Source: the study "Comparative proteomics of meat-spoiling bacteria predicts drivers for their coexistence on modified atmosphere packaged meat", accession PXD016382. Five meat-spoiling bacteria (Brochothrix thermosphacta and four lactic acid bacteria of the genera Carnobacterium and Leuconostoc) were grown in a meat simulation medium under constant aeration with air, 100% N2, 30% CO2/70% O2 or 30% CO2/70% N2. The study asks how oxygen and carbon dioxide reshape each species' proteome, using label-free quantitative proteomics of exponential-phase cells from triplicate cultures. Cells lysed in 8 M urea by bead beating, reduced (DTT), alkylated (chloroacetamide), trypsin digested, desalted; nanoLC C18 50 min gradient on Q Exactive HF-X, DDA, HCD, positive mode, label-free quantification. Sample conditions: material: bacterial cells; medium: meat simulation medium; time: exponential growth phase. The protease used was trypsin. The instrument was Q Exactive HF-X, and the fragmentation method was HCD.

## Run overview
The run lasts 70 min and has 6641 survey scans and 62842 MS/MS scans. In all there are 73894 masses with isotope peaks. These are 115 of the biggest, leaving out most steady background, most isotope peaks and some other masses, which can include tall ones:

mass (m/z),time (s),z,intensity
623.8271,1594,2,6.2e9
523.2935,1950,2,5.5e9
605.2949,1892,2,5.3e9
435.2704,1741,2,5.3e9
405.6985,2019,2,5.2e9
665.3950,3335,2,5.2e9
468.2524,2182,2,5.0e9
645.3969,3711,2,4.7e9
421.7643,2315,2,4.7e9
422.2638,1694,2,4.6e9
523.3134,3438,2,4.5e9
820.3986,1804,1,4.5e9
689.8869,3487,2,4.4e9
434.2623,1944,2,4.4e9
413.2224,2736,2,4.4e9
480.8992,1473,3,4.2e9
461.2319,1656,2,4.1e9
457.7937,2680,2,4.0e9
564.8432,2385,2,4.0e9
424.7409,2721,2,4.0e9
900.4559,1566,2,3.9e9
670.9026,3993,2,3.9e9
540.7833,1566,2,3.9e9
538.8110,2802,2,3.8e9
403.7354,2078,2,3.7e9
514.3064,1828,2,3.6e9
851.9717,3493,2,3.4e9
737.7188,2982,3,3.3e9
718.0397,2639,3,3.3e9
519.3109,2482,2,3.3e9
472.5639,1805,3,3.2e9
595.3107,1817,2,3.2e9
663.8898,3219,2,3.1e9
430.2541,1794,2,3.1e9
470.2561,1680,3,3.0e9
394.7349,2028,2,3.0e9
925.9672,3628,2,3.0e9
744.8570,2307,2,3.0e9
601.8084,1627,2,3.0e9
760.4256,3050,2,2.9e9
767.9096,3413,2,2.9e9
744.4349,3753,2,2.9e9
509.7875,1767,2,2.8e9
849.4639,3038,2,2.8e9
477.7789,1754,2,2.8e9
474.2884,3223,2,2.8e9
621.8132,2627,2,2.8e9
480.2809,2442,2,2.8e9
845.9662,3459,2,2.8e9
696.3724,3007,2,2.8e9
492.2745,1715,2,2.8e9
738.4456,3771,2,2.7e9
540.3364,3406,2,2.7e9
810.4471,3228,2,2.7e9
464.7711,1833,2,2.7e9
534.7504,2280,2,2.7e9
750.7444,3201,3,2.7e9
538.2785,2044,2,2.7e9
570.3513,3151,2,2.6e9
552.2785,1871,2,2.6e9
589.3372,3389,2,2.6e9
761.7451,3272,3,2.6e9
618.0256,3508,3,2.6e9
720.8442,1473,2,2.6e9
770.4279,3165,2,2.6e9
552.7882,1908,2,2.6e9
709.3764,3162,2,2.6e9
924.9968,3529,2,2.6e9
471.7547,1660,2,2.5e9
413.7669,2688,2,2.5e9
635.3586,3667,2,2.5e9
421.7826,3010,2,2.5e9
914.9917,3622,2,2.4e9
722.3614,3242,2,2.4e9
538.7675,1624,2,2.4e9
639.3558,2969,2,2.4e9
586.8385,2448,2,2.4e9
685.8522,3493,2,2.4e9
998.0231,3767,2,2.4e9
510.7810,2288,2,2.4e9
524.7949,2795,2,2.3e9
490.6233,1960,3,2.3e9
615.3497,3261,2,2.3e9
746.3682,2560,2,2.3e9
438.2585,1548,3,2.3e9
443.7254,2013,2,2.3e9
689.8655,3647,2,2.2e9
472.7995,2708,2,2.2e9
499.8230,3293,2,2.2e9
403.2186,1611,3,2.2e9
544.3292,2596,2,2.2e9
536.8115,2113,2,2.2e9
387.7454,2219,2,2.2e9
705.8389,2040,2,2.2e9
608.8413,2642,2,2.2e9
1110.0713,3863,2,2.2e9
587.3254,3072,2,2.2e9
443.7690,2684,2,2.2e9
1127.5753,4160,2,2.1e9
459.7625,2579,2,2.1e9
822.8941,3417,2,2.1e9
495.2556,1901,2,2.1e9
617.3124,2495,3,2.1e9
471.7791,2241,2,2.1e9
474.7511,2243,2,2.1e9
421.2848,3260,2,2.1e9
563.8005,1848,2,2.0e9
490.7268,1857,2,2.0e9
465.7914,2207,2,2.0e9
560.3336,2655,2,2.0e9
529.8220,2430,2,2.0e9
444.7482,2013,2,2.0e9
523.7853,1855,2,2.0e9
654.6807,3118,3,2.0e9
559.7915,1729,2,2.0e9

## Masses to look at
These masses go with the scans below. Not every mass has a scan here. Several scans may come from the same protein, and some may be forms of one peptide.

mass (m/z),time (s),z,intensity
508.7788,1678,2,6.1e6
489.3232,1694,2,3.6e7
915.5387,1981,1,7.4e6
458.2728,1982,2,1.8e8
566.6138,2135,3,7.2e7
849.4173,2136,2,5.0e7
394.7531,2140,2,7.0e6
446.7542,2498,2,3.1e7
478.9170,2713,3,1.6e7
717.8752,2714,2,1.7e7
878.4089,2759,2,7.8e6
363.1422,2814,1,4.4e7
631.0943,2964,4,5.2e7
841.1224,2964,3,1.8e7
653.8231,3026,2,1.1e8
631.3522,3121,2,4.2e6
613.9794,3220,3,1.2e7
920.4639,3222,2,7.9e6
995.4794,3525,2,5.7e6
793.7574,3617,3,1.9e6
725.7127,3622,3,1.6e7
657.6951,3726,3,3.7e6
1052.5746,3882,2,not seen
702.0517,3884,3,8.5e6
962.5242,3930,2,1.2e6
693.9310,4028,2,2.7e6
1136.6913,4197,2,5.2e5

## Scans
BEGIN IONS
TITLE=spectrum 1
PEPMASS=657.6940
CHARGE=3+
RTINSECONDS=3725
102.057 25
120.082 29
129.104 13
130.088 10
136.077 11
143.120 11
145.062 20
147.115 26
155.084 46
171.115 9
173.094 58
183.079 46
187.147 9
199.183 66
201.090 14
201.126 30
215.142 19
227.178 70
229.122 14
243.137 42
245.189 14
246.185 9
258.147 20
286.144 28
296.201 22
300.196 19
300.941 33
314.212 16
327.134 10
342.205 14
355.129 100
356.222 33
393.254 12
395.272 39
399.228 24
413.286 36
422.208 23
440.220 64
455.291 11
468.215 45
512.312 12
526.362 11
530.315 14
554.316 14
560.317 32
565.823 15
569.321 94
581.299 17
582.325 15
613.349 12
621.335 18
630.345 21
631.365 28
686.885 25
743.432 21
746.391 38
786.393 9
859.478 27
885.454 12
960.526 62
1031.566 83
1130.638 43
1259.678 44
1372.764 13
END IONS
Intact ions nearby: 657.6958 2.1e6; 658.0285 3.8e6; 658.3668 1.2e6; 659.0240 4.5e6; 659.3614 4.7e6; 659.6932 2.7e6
Explained peaks: 102.06 a1 | 120.08 imm(F) | 129.10 y1-H2O | 130.09 y1-NH3 | 143.12 int GI-CO | 147.12 y1 | 171.12 int GI | 173.09 a2 | 183.08 b2-H2O | 187.15 int TL-CO | 199.18 int IL-CO | 201.09 b2 | 201.13 int EV-CO | 215.14 int TL | 227.18 int IL | 229.12 int EV | 243.14 int IE | 246.19 y2 | 286.14 int N[+0.9840]GI | 342.21 int IEV | 355.13 b4-H2O | 356.22 int LIE | 393.25 y3 | 399.23 int N[+0.9840]GIL | 455.29 int LIEV | 468.22 b5-H2O | 530.32 y4 | 565.82 y10++ | 581.30 b6-H2O | 613.35 y5-H2O | 621.34 y11-H2O++ | 630.35 y11++ | 631.37 y5 | 686.89 y12++ | 743.43 y13++ | 746.39 y6 | 859.48 y7 | 960.53 y8 | 1031.57 y9 | 1130.64 y10 | 1259.68 y11 | 1372.76 y12
Leading candidate: EAN[+0.9840]GILIEVATLDTHFVK (prob. 98%)

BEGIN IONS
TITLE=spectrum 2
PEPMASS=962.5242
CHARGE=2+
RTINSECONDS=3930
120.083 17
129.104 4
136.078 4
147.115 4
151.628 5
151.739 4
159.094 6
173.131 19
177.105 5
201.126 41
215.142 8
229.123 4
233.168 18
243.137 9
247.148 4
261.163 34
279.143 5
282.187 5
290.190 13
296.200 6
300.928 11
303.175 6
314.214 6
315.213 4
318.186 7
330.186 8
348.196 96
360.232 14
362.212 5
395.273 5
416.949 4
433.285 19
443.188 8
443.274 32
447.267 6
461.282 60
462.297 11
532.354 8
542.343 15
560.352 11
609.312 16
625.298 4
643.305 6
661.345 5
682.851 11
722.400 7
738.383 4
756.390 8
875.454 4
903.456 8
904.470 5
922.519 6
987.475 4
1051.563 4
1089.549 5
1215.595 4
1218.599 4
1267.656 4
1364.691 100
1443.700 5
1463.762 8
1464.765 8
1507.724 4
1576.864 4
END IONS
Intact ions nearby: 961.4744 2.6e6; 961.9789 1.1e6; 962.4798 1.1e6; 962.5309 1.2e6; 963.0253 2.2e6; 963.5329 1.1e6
Explained peaks: 120.08 imm(F) | 129.10 y1-H2O | 147.12 y1 | 159.09 imm(W) | 173.13 a2 | 201.13 b2 | 233.17 int FL-CO | 247.15 int VF | 261.16 int FL | 296.20 int SLI-H2O | 314.21 int SLI | 330.19 b3-H2O | 348.20 b3 | 360.23 int VFL | 433.29 a4 | 443.27 b4-H2O | 461.28 b4 | 532.35 a5 | 542.34 b5-H2O | 560.35 b5 | 609.31 y4 | 643.31 int PSEESL | 682.85 y11++ | 722.40 y5 | 922.52 y7 | 1051.56 y8 | 1364.69 y11 | 1463.76 y12 | 1464.77 y12 13C
Leading candidate: TVFLVPSEESLIFWEK (prob. 99%)

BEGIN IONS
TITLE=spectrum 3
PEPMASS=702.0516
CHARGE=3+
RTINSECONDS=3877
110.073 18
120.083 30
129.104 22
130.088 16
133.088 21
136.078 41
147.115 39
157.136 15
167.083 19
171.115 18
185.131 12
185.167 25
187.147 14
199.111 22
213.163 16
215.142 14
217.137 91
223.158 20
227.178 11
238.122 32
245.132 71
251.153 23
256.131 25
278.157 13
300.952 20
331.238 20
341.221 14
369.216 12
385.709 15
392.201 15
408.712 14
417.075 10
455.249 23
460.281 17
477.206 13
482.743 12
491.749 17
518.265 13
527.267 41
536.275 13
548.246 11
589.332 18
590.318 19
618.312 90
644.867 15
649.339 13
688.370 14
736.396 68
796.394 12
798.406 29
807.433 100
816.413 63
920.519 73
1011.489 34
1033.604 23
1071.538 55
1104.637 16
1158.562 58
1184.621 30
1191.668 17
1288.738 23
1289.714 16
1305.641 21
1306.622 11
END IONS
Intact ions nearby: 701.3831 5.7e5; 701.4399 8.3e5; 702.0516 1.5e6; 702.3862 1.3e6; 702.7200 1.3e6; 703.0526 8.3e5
Explained peaks: 110.07 imm(H) | 120.08 imm(F) | 129.10 y1-H2O | 130.09 y1-NH3 | 136.08 imm(Y) | 147.12 y1 | 157.14 int AI-CO | 171.12 int IG | 185.13 int AI | 199.11 int PT | 223.16 a2 | 227.18 int II | 238.12 int PSA-H2O | 251.15 b2 | 256.13 int PSA | 331.24 y3 | 369.22 int PSAI | 408.71 b7++ | 455.25 b4 | 460.28 y4 | 477.21 int AFEE | 491.75 b9-H2O++ | 527.27 b10-H2O++ | 536.28 b10++ | 589.33 y5 | 590.32 a5 | 618.31 b5 | 644.87 y12++ | 736.40 y6 | 798.41 b7-H2O | 807.43 y7 | 816.41 b7 | 920.52 y8 | 1033.60 y9 | 1071.54 b10 | 1104.64 y10 | 1184.62 b11 | 1191.67 y11 | 1288.74 y12
Leading candidate: HIGFYPTPSAIIAFEEALK (prob. 99%)

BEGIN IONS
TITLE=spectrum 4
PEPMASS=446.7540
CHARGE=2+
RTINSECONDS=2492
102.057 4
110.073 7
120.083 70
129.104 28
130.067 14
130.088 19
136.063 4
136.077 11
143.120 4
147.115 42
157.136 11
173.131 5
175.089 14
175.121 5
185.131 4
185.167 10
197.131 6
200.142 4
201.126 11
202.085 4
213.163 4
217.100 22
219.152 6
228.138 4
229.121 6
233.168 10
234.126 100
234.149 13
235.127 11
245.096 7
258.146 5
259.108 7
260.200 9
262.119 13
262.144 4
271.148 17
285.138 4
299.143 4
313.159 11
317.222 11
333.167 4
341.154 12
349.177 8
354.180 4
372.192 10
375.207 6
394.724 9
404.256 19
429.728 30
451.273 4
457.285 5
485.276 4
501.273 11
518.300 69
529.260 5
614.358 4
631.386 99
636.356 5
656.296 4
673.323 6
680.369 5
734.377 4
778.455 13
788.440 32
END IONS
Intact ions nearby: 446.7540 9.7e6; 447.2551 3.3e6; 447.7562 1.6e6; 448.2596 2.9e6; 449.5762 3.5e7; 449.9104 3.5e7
Explained peaks: 120.08 imm(F) | 129.10 y1-H2O | 130.09 y1-NH3 | 147.12 y1 | 200.14 int LN-CO | 202.09 int NS | 228.14 int LN | 234.13 a2 | 245.10 b2-NH3 | 258.15 int SGI | 259.11 int NSG | 260.20 y2 | 262.12 b2 | 317.22 y3 | 372.19 int LNSG | 375.21 b3 | 404.26 y4 | 501.27 y5-NH3 | 518.30 y5 | 614.36 y6-NH3 | 631.39 y6 | 778.46 y7
Leading candidate: NFLNSGIK (prob. 99%)

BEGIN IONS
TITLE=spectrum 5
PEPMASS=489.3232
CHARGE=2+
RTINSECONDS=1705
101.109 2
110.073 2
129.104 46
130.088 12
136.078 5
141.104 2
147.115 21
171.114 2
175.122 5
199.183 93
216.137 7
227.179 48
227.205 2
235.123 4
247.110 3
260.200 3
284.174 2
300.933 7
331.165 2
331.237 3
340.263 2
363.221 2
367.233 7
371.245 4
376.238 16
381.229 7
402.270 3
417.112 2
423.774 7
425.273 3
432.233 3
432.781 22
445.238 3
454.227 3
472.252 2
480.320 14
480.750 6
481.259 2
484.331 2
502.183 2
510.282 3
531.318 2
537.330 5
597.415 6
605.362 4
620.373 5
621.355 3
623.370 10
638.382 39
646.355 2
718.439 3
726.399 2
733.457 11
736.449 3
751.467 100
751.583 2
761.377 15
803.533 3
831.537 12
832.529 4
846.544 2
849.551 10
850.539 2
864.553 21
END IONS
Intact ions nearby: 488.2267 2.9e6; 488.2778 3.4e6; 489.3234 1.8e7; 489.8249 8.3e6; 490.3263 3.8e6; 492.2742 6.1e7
Explained peaks: 101.11 imm(K) | 110.07 imm(H) | 129.10 y1-H2O | 130.09 y1-NH3 | 147.12 y1 | 199.18 a2 | 227.18 b2 | 235.12 int PH | 284.17 y2 | 340.26 b3 | 363.22 y3-H2O | 367.23 y6-H2O++ | 371.25 int LTR | 376.24 y6++ | 381.23 y3 | 423.77 y7-H2O++ | 432.78 y7++ | 480.32 precursor-H2O++ | 484.33 int LLTR | 537.33 y4 | 597.42 b5 | 620.37 y5-H2O | 621.36 y5-NH3 | 638.38 y5 | 733.46 y6-H2O | 751.47 y6 | 803.53 a7 | 831.54 b7 | 846.54 y7-H2O | 864.55 y7
Leading candidate: LLLTRPHK (prob. 99%)

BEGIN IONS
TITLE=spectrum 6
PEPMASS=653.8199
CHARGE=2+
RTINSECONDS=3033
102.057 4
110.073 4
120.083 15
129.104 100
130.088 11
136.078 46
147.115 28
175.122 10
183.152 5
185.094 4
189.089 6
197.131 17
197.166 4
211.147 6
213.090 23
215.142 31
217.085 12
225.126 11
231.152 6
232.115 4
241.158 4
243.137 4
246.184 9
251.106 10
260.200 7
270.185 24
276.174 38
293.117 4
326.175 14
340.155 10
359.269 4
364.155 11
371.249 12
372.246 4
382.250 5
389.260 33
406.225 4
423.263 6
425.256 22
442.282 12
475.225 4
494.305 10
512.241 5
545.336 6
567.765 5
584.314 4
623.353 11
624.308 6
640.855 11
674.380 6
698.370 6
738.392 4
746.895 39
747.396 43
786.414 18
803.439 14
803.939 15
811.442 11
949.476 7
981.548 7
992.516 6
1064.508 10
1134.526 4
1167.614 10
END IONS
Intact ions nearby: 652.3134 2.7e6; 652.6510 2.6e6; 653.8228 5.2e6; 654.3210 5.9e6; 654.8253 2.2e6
Explained peaks: 102.06 a1 | 129.10 y1-H2O | 130.09 y1-NH3 | 136.08 imm(Y) | 147.12 y1 | 215.14 a2 | 225.13 b2-H2O | 243.14 b2 | 260.20 y2 | 340.16 b3-H2O | 364.16 int YEA | 423.26 y3 | 494.31 y4 | 623.35 y5 | 786.41 y6 | 949.48 y7 | 1064.51 y8
Leading candidate: ELDYYEAYLK (prob. 99%)

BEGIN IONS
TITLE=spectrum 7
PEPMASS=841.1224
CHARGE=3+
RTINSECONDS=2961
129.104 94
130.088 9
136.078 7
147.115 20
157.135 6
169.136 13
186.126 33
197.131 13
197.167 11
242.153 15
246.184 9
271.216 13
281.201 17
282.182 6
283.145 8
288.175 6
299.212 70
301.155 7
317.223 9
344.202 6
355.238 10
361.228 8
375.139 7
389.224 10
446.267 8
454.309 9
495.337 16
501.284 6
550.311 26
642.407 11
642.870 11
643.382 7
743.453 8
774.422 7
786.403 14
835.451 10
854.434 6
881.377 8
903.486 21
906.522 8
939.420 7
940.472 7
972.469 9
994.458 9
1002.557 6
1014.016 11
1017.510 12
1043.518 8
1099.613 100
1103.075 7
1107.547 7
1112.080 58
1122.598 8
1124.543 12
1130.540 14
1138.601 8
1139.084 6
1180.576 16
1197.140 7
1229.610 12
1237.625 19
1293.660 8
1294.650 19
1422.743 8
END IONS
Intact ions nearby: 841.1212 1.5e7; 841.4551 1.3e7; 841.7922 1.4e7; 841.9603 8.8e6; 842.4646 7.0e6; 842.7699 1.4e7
Explained peaks: 129.10 y1-H2O | 130.09 y1-NH3 | 136.08 imm(Y) | 147.12 y1 | 169.14 int PV-CO | 186.13 b2 | 197.13 int PV | 246.18 y2 | 271.22 a3 | 281.20 b3-H2O | 282.18 b3-NH3 | 299.21 b3 | 301.16 int DGK | 317.22 y3 | 344.20 int PVF | 446.27 y4 | 495.34 b5 | 550.31 y10++ | 642.41 b6 | 642.87 y12++ | 743.45 b7 | 835.45 precursor-NH3+++ | 903.49 y8 | 906.52 b8 | 940.47 y17++ | 1002.56 y9 | 1014.02 y18++ | 1099.61 y10 | 1103.08 b20++ | 1112.08 y20++ | 1122.60 b10 | 1138.60 b21++ | 1197.14 y22++ | 1237.63 b11 | 1294.65 b12 | 1422.74 b13
Leading candidate: KGIPVFTYSEDGKPVTNLEEAVK (prob. 99%)

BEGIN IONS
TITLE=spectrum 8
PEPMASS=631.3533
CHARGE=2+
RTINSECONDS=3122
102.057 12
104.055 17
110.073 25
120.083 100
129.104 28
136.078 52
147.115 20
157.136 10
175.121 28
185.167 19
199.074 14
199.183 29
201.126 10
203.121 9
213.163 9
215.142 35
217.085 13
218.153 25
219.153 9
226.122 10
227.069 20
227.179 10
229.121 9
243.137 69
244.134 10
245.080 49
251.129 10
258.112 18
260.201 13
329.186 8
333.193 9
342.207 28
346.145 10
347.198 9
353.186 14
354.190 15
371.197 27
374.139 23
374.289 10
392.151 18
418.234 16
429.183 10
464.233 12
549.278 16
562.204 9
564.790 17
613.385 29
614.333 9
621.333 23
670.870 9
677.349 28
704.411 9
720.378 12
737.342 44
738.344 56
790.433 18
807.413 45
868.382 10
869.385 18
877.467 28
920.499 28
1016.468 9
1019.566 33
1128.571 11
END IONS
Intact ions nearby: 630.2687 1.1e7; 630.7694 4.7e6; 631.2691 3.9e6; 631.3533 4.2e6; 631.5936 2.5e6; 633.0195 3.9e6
Explained peaks: 102.06 imm(E) | 104.06 imm(M) | 175.12 y1 | 215.14 a2 | 243.14 b2 | 342.21 b3 | 720.38 y6 | 807.41 y7 | 920.50 y8 | 1019.57 y9
Leading candidate: IEVISTAMELR (prob. 99%)
Probably mixed in: EDFMGMMAEAK, charge 2, m/z 630.27; its peaks: 147.12 y1 | 218.15 y2 | 245.08 b2 | 347.20 y3 | 392.15 b3 | 418.23 y4 | 549.28 y5 | 737.34 y7 | 868.38 y8

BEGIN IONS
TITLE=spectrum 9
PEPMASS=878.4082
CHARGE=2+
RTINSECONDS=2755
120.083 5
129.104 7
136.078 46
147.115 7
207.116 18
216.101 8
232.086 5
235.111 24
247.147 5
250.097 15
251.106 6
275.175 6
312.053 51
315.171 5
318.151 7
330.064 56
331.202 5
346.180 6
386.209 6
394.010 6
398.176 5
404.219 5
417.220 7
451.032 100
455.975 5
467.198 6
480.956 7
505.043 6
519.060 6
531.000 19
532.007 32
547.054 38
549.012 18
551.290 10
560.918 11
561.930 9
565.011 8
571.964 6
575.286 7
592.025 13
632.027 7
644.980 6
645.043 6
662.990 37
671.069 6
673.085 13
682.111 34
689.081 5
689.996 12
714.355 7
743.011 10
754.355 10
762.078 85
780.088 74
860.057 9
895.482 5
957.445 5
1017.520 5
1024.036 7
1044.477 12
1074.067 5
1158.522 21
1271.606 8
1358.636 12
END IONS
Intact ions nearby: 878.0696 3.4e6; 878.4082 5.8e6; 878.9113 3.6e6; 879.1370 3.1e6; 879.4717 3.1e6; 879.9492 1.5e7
Explained peaks: 120.08 imm(F) | 129.10 y1-H2O | 136.08 imm(Y) | 147.12 y1 | 207.12 a2 | 235.11 b2 | 275.18 y2 | 315.17 int SLN | 386.21 y3-H2O | 398.18 b3 | 404.22 y3 | 467.20 b4-H2O | 551.29 y4 | 714.36 y5 | 957.45 y7 | 1044.48 y8 | 1158.52 y9 | 1271.61 y10 | 1358.64 y11
Leading candidate: YAYSLNSNEYFEQK (prob. 99%)

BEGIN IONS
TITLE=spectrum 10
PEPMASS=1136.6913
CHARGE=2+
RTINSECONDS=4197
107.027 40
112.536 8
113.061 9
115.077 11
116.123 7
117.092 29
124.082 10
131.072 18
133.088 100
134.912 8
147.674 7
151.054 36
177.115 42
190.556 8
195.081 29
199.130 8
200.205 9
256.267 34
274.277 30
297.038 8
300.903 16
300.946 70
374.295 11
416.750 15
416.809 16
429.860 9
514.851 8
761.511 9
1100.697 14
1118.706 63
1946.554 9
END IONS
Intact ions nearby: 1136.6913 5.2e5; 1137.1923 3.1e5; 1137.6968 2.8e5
Explained peaks: nothing assigned
Leading candidate: unassigned

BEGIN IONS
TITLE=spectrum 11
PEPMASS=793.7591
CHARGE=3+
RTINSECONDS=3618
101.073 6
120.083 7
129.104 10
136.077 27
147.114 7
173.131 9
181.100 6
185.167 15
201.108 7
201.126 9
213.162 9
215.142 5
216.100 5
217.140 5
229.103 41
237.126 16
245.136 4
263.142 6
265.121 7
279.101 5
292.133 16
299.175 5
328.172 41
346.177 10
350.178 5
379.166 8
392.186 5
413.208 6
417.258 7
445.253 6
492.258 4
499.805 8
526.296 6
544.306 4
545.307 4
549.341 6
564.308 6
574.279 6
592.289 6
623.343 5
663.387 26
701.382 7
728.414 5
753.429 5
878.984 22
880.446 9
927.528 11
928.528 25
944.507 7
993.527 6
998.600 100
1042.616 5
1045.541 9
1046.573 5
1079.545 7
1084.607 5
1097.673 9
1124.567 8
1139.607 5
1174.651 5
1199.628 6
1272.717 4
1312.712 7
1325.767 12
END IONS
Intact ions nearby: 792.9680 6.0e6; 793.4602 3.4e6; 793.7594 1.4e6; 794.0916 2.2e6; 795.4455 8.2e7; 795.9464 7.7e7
Explained peaks: 101.07 imm(Q) | 120.08 imm(F) | 129.10 y1-H2O | 136.08 imm(Y) | 147.11 y1 | 173.13 a2 | 201.13 b2 | 346.18 b3-H2O | 379.17 int SYQ | 417.26 y4 | 445.25 int PTFV | 492.26 b4 | 701.38 y6 | 878.98 y16++ | 944.51 y17++ | 1084.61 y10 | 1124.57 y20-H2O++ | 1199.63 y11 | 1312.71 y12
Leading candidate: ISYQMPTFVLN[+0.9840]GNLVHFAAQK (prob. 90%)

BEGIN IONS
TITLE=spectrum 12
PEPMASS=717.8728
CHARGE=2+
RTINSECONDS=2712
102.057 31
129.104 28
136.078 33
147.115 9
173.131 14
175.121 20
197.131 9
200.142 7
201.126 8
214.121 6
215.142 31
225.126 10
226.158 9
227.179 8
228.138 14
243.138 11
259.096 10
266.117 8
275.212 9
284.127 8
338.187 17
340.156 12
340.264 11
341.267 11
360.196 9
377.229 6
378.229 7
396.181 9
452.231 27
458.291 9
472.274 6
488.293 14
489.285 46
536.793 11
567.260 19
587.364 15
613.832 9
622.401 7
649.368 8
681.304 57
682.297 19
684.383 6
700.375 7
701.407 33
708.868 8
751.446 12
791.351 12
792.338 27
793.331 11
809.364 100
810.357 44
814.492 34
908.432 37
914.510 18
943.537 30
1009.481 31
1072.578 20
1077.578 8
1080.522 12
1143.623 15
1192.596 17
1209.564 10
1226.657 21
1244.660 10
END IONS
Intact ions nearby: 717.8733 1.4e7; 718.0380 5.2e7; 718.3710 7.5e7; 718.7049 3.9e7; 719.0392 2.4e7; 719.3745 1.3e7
Against scan 6, the neutral mass is about 128.11 Da heavier. Recurring here: that scan's b2 and y1. Moved by the same mass: that scan's y4 to 622.40 (y5 here), y5 to 751.45 (y6 here), y6 to 914.51 (y7 here), y7 to 1077.58 (y8 here), y8 to 1192.60 (y9 here).
Explained peaks: 102.06 a1 | 129.10 y1-H2O | 136.08 imm(Y) | 147.12 y1 | 215.14 a2 | 225.13 b2-H2O | 243.14 b2 | 275.21 y2 | 340.16 b3-H2O | 622.40 y5 | 708.87 precursor-H2O++ | 751.45 y6 | 914.51 y7 | 1077.58 y8 | 1192.60 y9
Leading candidate: ELDYYEAYLKK (prob. 99%)
Probably mixed in: KPYVVNIEEATVQNDNYR, charge 3, m/z 718.04; its peaks: 175.12 y1 | 226.16 b2 | 338.19 y2 | 452.23 y3 | 488.29 b4 | 567.26 y4 | 587.36 b5 | 681.30 y5 | 701.41 b6 | 809.36 y6 | 814.49 b7 | 908.43 y7 | 943.54 b8 | 1009.48 y8 | 1072.58 b9 | 1080.52 y9 | 1143.62 b10 | 1209.56 y10

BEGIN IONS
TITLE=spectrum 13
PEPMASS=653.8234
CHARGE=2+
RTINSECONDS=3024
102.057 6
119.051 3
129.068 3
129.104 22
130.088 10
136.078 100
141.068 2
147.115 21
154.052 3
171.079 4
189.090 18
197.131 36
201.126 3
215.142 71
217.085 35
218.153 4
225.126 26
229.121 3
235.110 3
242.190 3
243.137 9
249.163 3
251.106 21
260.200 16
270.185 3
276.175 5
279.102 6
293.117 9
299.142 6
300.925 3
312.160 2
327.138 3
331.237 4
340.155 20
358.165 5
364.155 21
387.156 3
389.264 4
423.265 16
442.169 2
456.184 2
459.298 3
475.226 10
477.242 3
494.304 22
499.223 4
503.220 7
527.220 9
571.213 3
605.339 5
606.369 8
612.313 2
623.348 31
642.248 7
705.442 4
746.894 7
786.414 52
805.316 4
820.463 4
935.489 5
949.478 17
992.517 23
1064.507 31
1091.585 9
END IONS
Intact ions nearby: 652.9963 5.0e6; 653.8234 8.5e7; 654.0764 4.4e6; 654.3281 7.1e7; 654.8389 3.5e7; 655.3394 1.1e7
Same precursor as scan 6 and at about the same time. The peaks in common include scan 6's y1, y2, y3, y4, y5, y6, y7 and y8.
Explained peaks: 102.06 a1 | 129.10 y1-H2O | 130.09 y1-NH3 | 136.08 imm(Y) | 147.12 y1 | 201.13 int LD-CO | 215.14 a2 | 225.13 b2-H2O | 229.12 int LD | 235.11 int AY | 242.19 y2-H2O | 243.14 b2 | 251.11 int DY-CO | 260.20 y2 | 279.10 int DY | 293.12 int YE | 299.14 int YY-CO | 327.14 int YY | 340.16 b3-H2O | 358.17 b3 | 364.16 int YEA | 423.27 y3 | 442.17 int DYY | 456.18 int YYE | 477.24 int EAYL | 494.30 y4 | 503.22 b4-H2O | 527.22 int YYEA | 571.21 int DYYE | 605.34 y5-H2O | 623.35 y5 | 786.41 y6 | 949.48 y7 | 1064.51 y8
Leading candidate: ELDYYEAYLK (prob. 99%)
Probably mixed in: SEVGDDVFQLAK, charge 2, m/z 654.33; its peaks: 217.09 b2 | 218.15 y2 | 331.24 y3 | 459.30 y4 | 606.37 y5 | 705.44 y6 | 820.46 y7 | 935.49 y8 | 992.52 y9 | 1091.59 y10

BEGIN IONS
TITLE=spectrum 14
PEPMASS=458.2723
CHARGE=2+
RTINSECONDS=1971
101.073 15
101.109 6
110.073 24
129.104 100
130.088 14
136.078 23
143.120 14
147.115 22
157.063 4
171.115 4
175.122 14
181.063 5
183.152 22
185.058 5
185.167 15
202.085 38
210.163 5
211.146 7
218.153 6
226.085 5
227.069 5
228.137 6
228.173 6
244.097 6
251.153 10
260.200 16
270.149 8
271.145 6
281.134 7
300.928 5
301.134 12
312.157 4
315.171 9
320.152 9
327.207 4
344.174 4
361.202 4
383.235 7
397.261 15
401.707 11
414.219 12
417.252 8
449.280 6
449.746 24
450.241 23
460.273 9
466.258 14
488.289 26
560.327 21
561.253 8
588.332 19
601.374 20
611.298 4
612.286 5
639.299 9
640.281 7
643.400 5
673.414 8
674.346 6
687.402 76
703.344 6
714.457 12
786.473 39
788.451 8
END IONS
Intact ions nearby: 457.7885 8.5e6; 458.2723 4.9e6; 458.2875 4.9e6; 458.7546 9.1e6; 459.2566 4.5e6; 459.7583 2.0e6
Explained peaks: 101.07 imm(Q) | 101.11 imm(K) | 129.10 y1-H2O | 130.09 y1-NH3 | 147.12 y1 | 185.06 b2-NH3 | 202.09 b2 | 218.15 y2 | 271.15 int AAQ | 315.17 b3 | 417.25 y4 | 488.29 y5 | 601.37 y6 | 714.46 y7
Leading candidate: SNLLAAQAK (prob. 99%)
Probably mixed in: KVVQVWR, charge 2, m/z 457.79; its peaks: 175.12 y1 | 228.17 b2 | 361.20 y2 | 460.27 y3 | 588.33 y4 | 687.40 y5 | 786.47 y6

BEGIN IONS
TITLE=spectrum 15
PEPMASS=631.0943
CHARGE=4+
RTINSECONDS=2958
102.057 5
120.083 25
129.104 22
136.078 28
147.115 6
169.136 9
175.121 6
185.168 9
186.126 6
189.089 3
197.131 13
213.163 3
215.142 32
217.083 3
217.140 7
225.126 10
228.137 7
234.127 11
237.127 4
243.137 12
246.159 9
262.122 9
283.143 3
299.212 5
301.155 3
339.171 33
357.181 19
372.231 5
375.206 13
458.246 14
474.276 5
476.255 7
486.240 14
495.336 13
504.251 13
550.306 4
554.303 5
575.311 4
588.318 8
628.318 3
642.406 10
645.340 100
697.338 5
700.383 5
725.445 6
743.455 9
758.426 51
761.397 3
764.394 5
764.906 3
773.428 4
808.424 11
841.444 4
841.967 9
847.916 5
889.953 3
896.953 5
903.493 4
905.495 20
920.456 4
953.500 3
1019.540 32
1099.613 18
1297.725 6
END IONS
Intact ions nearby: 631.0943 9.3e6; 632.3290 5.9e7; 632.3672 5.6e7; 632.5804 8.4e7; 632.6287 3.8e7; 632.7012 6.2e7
Same neutral mass as scan 7, at another charge and at about the same time. Recurring here: scan 7's b3, b5, b6, b7, y1, y8, y10 and y10++.
Explained peaks: 102.06 imm(E) | 120.08 imm(F) | 129.10 y1-H2O | 136.08 imm(Y) | 147.12 y1 | 186.13 b2 | 299.21 b3 | 301.16 int DGK | 372.23 b7++ | 495.34 b5 | 550.31 y10++ | 575.31 y5 | 642.41 b6 | 700.38 y13++ | 725.45 b7-H2O | 743.46 b7 | 764.91 y14++ | 808.42 y15++ | 889.95 y16++ | 903.49 y8 | 1099.61 y10
Leading candidate: KGIPVFTYSEDGKPVTNLEEAVK (prob. 99%)
Probably mixed in: EINFIGNVEAR, charge 2, m/z 631.34; its peaks: 175.12 y1 | 243.14 b2 | 246.16 y2 | 357.18 b3 | 375.21 y3 | 474.28 y4 | 504.25 b4 | 588.32 y5 | 645.34 y6 | 758.43 y7 | 905.50 y8 | 1019.54 y9

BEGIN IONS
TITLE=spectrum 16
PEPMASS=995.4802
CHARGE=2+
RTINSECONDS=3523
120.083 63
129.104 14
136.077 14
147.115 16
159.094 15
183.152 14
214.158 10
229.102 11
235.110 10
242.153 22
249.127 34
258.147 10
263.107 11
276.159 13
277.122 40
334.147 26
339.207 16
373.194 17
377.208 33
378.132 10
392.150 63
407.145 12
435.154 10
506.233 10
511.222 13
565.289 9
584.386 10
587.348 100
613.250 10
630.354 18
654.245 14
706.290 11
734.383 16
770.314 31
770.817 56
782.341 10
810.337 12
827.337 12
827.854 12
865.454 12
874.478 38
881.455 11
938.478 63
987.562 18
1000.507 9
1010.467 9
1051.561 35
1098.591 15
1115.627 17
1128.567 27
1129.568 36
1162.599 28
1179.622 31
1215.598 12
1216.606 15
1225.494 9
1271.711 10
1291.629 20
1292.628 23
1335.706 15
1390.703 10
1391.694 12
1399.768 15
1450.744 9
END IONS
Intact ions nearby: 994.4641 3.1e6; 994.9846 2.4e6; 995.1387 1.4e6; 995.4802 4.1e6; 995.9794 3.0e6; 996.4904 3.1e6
Explained peaks: 120.08 imm(F) | 129.10 y1-H2O | 147.12 y1 | 214.16 int QL-CO | 235.11 int DF-CO | 242.15 int QL | 249.13 a2 | 258.15 y2-H2O | 263.11 int DF | 276.16 y2 | 277.12 b2 | 377.21 y3 | 378.13 int DFD | 392.15 b3 | 435.15 int DFDG | 587.35 y5 | 654.25 b5 | 734.38 y6 | 782.34 a7 | 810.34 b7 | 874.48 y8-CH4SO | 881.46 y7 | 938.48 y8 | 987.56 y9-CH4SO | 1051.56 y9 | 1115.63 y10-CH4SO | 1162.60 y10-NH3 | 1179.62 y10 | 1271.71 y12-CH4SO | 1335.71 y12 | 1450.74 y13
Leading candidate: FEDFDGVQLGFM[+15.9949]PLTEK via the M+1 peak (prob. 99%)

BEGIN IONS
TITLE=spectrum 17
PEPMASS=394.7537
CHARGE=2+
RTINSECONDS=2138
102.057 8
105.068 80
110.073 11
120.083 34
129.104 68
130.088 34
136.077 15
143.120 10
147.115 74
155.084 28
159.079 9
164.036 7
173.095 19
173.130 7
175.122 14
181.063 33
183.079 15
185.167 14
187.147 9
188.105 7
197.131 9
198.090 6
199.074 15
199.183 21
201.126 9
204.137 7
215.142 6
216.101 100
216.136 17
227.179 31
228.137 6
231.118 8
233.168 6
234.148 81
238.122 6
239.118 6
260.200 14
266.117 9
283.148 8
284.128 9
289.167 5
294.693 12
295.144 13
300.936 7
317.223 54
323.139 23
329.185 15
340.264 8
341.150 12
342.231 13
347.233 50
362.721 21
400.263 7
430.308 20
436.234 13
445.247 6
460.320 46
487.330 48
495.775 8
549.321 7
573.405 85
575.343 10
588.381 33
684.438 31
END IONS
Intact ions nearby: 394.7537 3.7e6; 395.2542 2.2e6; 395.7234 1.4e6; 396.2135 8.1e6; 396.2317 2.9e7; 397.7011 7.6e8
Explained peaks: 129.10 y1-H2O | 130.09 y1-NH3 | 147.12 y1 | 173.13 int LS-CO | 188.11 a2 | 198.09 b2-H2O | 199.07 b2-NH3 | 199.18 int IL-CO | 201.13 int LS | 216.10 b2 | 216.14 y2-H2O | 227.18 int IL | 234.15 y2 | 329.19 b3 | 340.26 int ILL | 342.23 y6-H2O++ | 347.23 y3 | 460.32 y4 | 573.41 y5 | 684.44 y6-NH3
Leading candidate: SQILLSK (prob. 98%)

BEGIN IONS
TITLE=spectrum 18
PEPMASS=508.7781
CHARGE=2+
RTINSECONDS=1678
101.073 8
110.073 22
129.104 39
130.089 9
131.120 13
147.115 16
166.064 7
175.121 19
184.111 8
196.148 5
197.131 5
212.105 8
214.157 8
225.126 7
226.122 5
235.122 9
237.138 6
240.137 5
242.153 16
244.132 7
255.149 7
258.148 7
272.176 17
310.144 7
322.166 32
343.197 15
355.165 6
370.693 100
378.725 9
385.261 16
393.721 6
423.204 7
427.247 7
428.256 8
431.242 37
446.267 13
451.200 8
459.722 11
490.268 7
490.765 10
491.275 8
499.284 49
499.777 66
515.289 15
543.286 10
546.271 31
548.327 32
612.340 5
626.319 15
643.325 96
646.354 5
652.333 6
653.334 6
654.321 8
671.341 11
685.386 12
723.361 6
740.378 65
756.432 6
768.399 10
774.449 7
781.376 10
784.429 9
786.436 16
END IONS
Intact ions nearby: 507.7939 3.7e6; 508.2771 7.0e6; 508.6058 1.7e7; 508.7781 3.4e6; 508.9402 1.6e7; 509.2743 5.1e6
Explained peaks: 101.07 a1 | 110.07 imm(H) | 175.12 y1 | 212.11 b2-H2O | 255.15 y2-NH3 | 272.18 y2 | 343.20 y5++ | 385.26 y3 | 393.72 y6++ | 451.20 b4-NH3 | 548.33 y4 | 685.39 y5 | 786.44 y6
Leading candidate: QTTHYLPR via the M+1 peak (prob. 99%)

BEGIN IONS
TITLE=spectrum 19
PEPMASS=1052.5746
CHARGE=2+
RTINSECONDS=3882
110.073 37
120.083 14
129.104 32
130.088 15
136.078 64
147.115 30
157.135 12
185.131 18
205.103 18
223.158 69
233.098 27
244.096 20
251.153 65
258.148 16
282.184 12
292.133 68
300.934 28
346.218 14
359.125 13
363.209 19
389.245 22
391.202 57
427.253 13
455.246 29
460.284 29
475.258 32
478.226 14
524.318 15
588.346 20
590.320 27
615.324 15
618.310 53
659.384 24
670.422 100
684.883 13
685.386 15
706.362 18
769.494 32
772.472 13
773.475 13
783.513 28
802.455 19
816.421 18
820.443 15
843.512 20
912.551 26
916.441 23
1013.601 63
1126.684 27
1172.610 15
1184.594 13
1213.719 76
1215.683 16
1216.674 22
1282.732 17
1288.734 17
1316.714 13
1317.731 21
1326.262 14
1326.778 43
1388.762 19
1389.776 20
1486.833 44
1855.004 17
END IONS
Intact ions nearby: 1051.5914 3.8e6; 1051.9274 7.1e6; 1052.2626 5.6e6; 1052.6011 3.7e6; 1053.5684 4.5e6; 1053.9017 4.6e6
Same neutral mass as scan 3, in a different charge state and at about the same time. The peaks in common include scan 3's b2, b4, b5, b7, y1, y4 and y12.
Explained peaks: 110.07 imm(H) | 120.08 imm(F) | 129.10 y1-H2O | 130.09 y1-NH3 | 136.08 imm(Y) | 147.12 y1 | 223.16 a2 | 251.15 b2 | 427.25 a4 | 455.25 b4 | 460.28 y4 | 618.31 b5 | 684.88 b13++ | 685.39 b13++ 13C | 816.42 b7 | 1288.73 y12 | 1389.78 y13 | 1486.83 y14
Leading candidate: HIGFYPTPSAIIAFEEALK (prob. 90%)

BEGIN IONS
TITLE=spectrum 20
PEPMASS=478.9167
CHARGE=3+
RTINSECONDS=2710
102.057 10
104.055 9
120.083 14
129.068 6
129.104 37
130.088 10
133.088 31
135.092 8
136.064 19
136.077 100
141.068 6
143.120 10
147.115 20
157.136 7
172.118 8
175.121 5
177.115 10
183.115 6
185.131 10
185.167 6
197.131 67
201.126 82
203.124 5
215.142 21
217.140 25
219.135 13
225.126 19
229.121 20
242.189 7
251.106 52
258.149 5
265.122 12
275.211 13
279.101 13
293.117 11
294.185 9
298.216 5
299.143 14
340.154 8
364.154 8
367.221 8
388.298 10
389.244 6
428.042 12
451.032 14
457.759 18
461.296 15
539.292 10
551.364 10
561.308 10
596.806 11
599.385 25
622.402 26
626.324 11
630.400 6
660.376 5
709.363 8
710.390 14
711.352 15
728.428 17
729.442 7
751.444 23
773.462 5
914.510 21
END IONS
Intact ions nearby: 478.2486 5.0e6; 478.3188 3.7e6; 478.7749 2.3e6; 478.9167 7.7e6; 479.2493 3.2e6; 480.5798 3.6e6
Same neutral mass as scan 12, in a different charge state and at about the same time. The peaks in common include scan 12's y1, y2, y5, y6 and y7.
Explained peaks: 102.06 a1 | 129.10 y1-H2O | 130.09 y1-NH3 | 136.08 imm(Y) | 147.12 y1 | 215.14 a2 | 225.13 b2-H2O | 275.21 y2 | 340.15 b3-H2O | 364.15 int YEA | 367.22 y6-H2O++ | 388.30 y3 | 457.76 y7++ | 539.29 y8++ | 551.36 y4 | 596.81 y9++ | 622.40 y5 | 751.44 y6 | 914.51 y7
Leading candidate: ELDYYEAYLKK (prob. 99%)

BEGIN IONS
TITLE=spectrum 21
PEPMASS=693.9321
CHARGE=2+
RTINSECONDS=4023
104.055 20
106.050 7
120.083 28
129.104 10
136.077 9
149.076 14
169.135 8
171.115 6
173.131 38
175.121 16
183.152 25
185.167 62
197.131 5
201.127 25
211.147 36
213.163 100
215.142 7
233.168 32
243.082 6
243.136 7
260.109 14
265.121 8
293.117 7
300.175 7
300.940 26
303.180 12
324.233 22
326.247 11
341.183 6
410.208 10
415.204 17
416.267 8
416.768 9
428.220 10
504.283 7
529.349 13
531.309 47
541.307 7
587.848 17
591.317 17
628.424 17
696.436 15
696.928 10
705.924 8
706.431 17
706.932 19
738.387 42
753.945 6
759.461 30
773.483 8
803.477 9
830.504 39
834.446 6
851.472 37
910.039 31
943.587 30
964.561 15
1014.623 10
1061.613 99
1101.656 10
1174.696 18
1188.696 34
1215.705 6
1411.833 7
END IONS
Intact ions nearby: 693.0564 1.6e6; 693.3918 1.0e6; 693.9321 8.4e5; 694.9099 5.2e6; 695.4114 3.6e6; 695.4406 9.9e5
Explained peaks: 120.08 imm(F) | 173.13 int SL-CO | 175.12 y1 | 183.15 int LP-CO | 185.17 a2 | 201.13 int SL | 211.15 int LP | 213.16 b2 | 215.14 int LE-CO | 243.14 int LE | 324.23 int LPL | 326.25 b3 | 504.28 y4 | 531.31 y9++ | 587.85 y10++ | 591.32 y5 | 738.39 y6 | 834.45 y7-NH3 | 851.47 y7 | 964.56 y8 | 1061.61 y9 | 1174.70 y10
Leading candidate: IVLPLIFSSLER (prob. 99%)

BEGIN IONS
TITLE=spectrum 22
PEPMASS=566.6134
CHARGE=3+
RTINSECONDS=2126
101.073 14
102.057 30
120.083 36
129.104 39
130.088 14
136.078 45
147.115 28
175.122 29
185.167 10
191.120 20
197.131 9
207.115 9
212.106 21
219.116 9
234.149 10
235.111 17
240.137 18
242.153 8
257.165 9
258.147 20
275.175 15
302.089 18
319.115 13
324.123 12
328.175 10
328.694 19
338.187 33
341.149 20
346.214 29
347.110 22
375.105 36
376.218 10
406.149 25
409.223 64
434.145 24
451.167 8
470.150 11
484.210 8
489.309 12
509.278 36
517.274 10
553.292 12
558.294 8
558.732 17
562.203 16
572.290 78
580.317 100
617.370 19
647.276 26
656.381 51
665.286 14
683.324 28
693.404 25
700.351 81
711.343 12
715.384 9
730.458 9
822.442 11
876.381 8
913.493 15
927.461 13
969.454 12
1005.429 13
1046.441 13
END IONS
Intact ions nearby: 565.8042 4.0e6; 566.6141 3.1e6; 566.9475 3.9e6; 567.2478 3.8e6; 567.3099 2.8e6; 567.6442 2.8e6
Explained peaks: 101.07 imm(Q) | 102.06 a1 | 129.10 y1-H2O | 130.09 y1-NH3 | 136.08 imm(Y) | 147.12 y1 | 240.14 b2-H2O | 257.17 y2-H2O | 258.15 b2 | 275.18 y2 | 341.15 int PNE | 346.21 y3 | 484.21 b4-H2O | 509.28 y4 | 517.27 y9++ | 580.32 y5 | 647.28 b5-H2O | 665.29 b5 | 693.40 y6 | 822.44 y7 | 876.38 b7 | 1005.43 b8
Leading candidate: EKEDYPNEIAYAQK (prob. 99%)

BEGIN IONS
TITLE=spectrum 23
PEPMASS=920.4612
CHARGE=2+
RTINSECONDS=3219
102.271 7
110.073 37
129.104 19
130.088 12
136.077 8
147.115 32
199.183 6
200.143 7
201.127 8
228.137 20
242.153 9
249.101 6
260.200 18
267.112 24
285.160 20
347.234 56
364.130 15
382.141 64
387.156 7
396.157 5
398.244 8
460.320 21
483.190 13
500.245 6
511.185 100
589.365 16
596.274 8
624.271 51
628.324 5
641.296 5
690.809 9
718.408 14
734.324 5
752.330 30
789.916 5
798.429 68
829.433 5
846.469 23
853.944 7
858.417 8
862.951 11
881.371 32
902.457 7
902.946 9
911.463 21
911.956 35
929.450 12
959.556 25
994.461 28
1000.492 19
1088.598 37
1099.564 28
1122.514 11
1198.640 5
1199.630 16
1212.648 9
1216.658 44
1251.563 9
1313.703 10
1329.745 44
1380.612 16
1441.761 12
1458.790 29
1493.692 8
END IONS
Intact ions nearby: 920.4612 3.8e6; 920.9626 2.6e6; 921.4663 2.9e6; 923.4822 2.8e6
Explained peaks: 110.07 imm(H) | 129.10 y1-H2O | 130.09 y1-NH3 | 147.12 y1 | 201.13 int IS | 242.15 int LQ | 249.10 int EH-H2O | 260.20 y2 | 267.11 int EH | 347.23 y3 | 364.13 b3-H2O | 382.14 b3 | 387.16 int QEE | 396.16 int EHE | 460.32 y4 | 483.19 a4 | 500.25 int ELQE | 511.19 b4 | 589.37 y5 | 596.27 a5 | 624.27 b5 | 690.81 b11++ | 718.41 y6 | 734.32 b6-H2O | 752.33 b6 | 789.92 y13-NH3++ | 798.43 y13++ | 846.47 y7 | 853.94 y14-H2O++ | 862.95 y14++ | 881.37 b7 | 911.46 precursor-H2O++ | 911.96 precursor-NH3++ | 959.56 y8 | 994.46 b8 | 1088.60 y9 | 1122.51 b9 | 1198.64 y10-H2O | 1199.63 y10-NH3 | 1216.66 y10 | 1251.56 b10 | 1329.75 y11 | 1380.61 b11 | 1441.76 y12-NH3 | 1458.79 y12 | 1493.69 b12
Leading candidate: DEHELQEIQEEISLK (prob. 99%)

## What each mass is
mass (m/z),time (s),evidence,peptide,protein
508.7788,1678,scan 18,QTTHYLPR via the M+1 peak,VOC family protein (A0AAW9JZM9)
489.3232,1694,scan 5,LLLTRPHK,ABC transporter permease subunit (A0AAW9JQU6)
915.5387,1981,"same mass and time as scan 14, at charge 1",SNLLAAQAK,ABC transporter permease subunit (A0AAW9JQU6)
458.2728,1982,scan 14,SNLLAAQAK,ABC transporter permease subunit (A0AAW9JQU6)
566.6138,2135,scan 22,EKEDYPNEIAYAQK,ABC transporter permease subunit (A0AAW9JQU6)
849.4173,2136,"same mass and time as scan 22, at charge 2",EKEDYPNEIAYAQK,ABC transporter permease subunit (A0AAW9JQU6)
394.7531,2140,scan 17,SQILLSK,ABC transporter permease subunit (A0AAW9JQU6)
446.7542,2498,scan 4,NFLNSGIK,VOC family protein (A0AAW9JZM9)
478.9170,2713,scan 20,ELDYYEAYLKK,ABC transporter permease subunit (A0AAW9JQU6)
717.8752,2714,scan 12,ELDYYEAYLKK,ABC transporter permease subunit (A0AAW9JQU6)
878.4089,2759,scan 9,YAYSLNSNEYFEQK,ABC transporter permease subunit (A0AAW9JQU6)
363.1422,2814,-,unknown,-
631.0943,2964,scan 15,KGIPVFTYSEDGKPVTNLEEAVK,ABC transporter permease subunit (A0AAW9JQU6)
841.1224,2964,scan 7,KGIPVFTYSEDGKPVTNLEEAVK,ABC transporter permease subunit (A0AAW9JQU6)
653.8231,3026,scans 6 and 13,ELDYYEAYLK,ABC transporter permease subunit (A0AAW9JQU6)
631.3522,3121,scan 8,IEVISTAMELR,Energy-coupling factor transporter transmembrane component T (A0AAW9JVU4)
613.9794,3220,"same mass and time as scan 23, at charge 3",DEHELQEIQEEISLK,VOC family protein (A0AAW9JZM9)
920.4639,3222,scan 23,DEHELQEIQEEISLK,VOC family protein (A0AAW9JZM9)
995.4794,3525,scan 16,FEDFDGVQLGFM[+15.9949]PLTEK via the M+1 peak,VOC family protein (A0AAW9JZM9)
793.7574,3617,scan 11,ISYQMPTFVLN[+0.9840]GNLVHFAAQK,DUF1801 domain-containing protein (A0AAW9JQ19)
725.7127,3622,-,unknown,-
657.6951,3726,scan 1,EAN[+0.9840]GILIEVATLDTHFVK,VOC family protein (A0AAW9JZM9)
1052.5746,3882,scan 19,HIGFYPTPSAIIAFEEALK,DUF1801 domain-containing protein (A0AAW9JQ19)
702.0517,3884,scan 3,HIGFYPTPSAIIAFEEALK,DUF1801 domain-containing protein (A0AAW9JQ19)
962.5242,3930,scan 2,TVFLVPSEESLIFWEK,VOC family protein (A0AAW9JZM9)
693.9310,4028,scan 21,IVLPLIFSSLER,Energy-coupling factor transporter transmembrane component T (A0AAW9JVU4)
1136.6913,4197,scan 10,unknown,-

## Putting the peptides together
- Scans 1, 2, 4, 16, 18 and 23: 6 peptides of VOC family protein (RAK27_09740, A0AAW9JZM9). These scans cover residues 80-95, 118-142, 233-255 and 267-284 of its 324 residues.
- Scans 3, 11 and 19: 2 peptides of DUF1801 domain-containing protein (RAK27_07745, A0AAW9JQ19). These scans cover residues 44-64 and 66-84 of its 120 residues.
- Scans 5, 6, 7, 9, 12, 13, 14, 15, 17, 20 and 22: 8 peptides of ABC transporter permease subunit (RAK27_10385, A0AAW9JQU6). These scans cover residues 38-51, 65-87, 91-124, 175-182 and 184-190 of its 353 residues.
- Scans 8 and 21: 2 peptides of Energy-coupling factor transporter transmembrane component T (RAK27_03780, A0AAW9JVU4). These scans cover residues 205-227 of its 276 residues.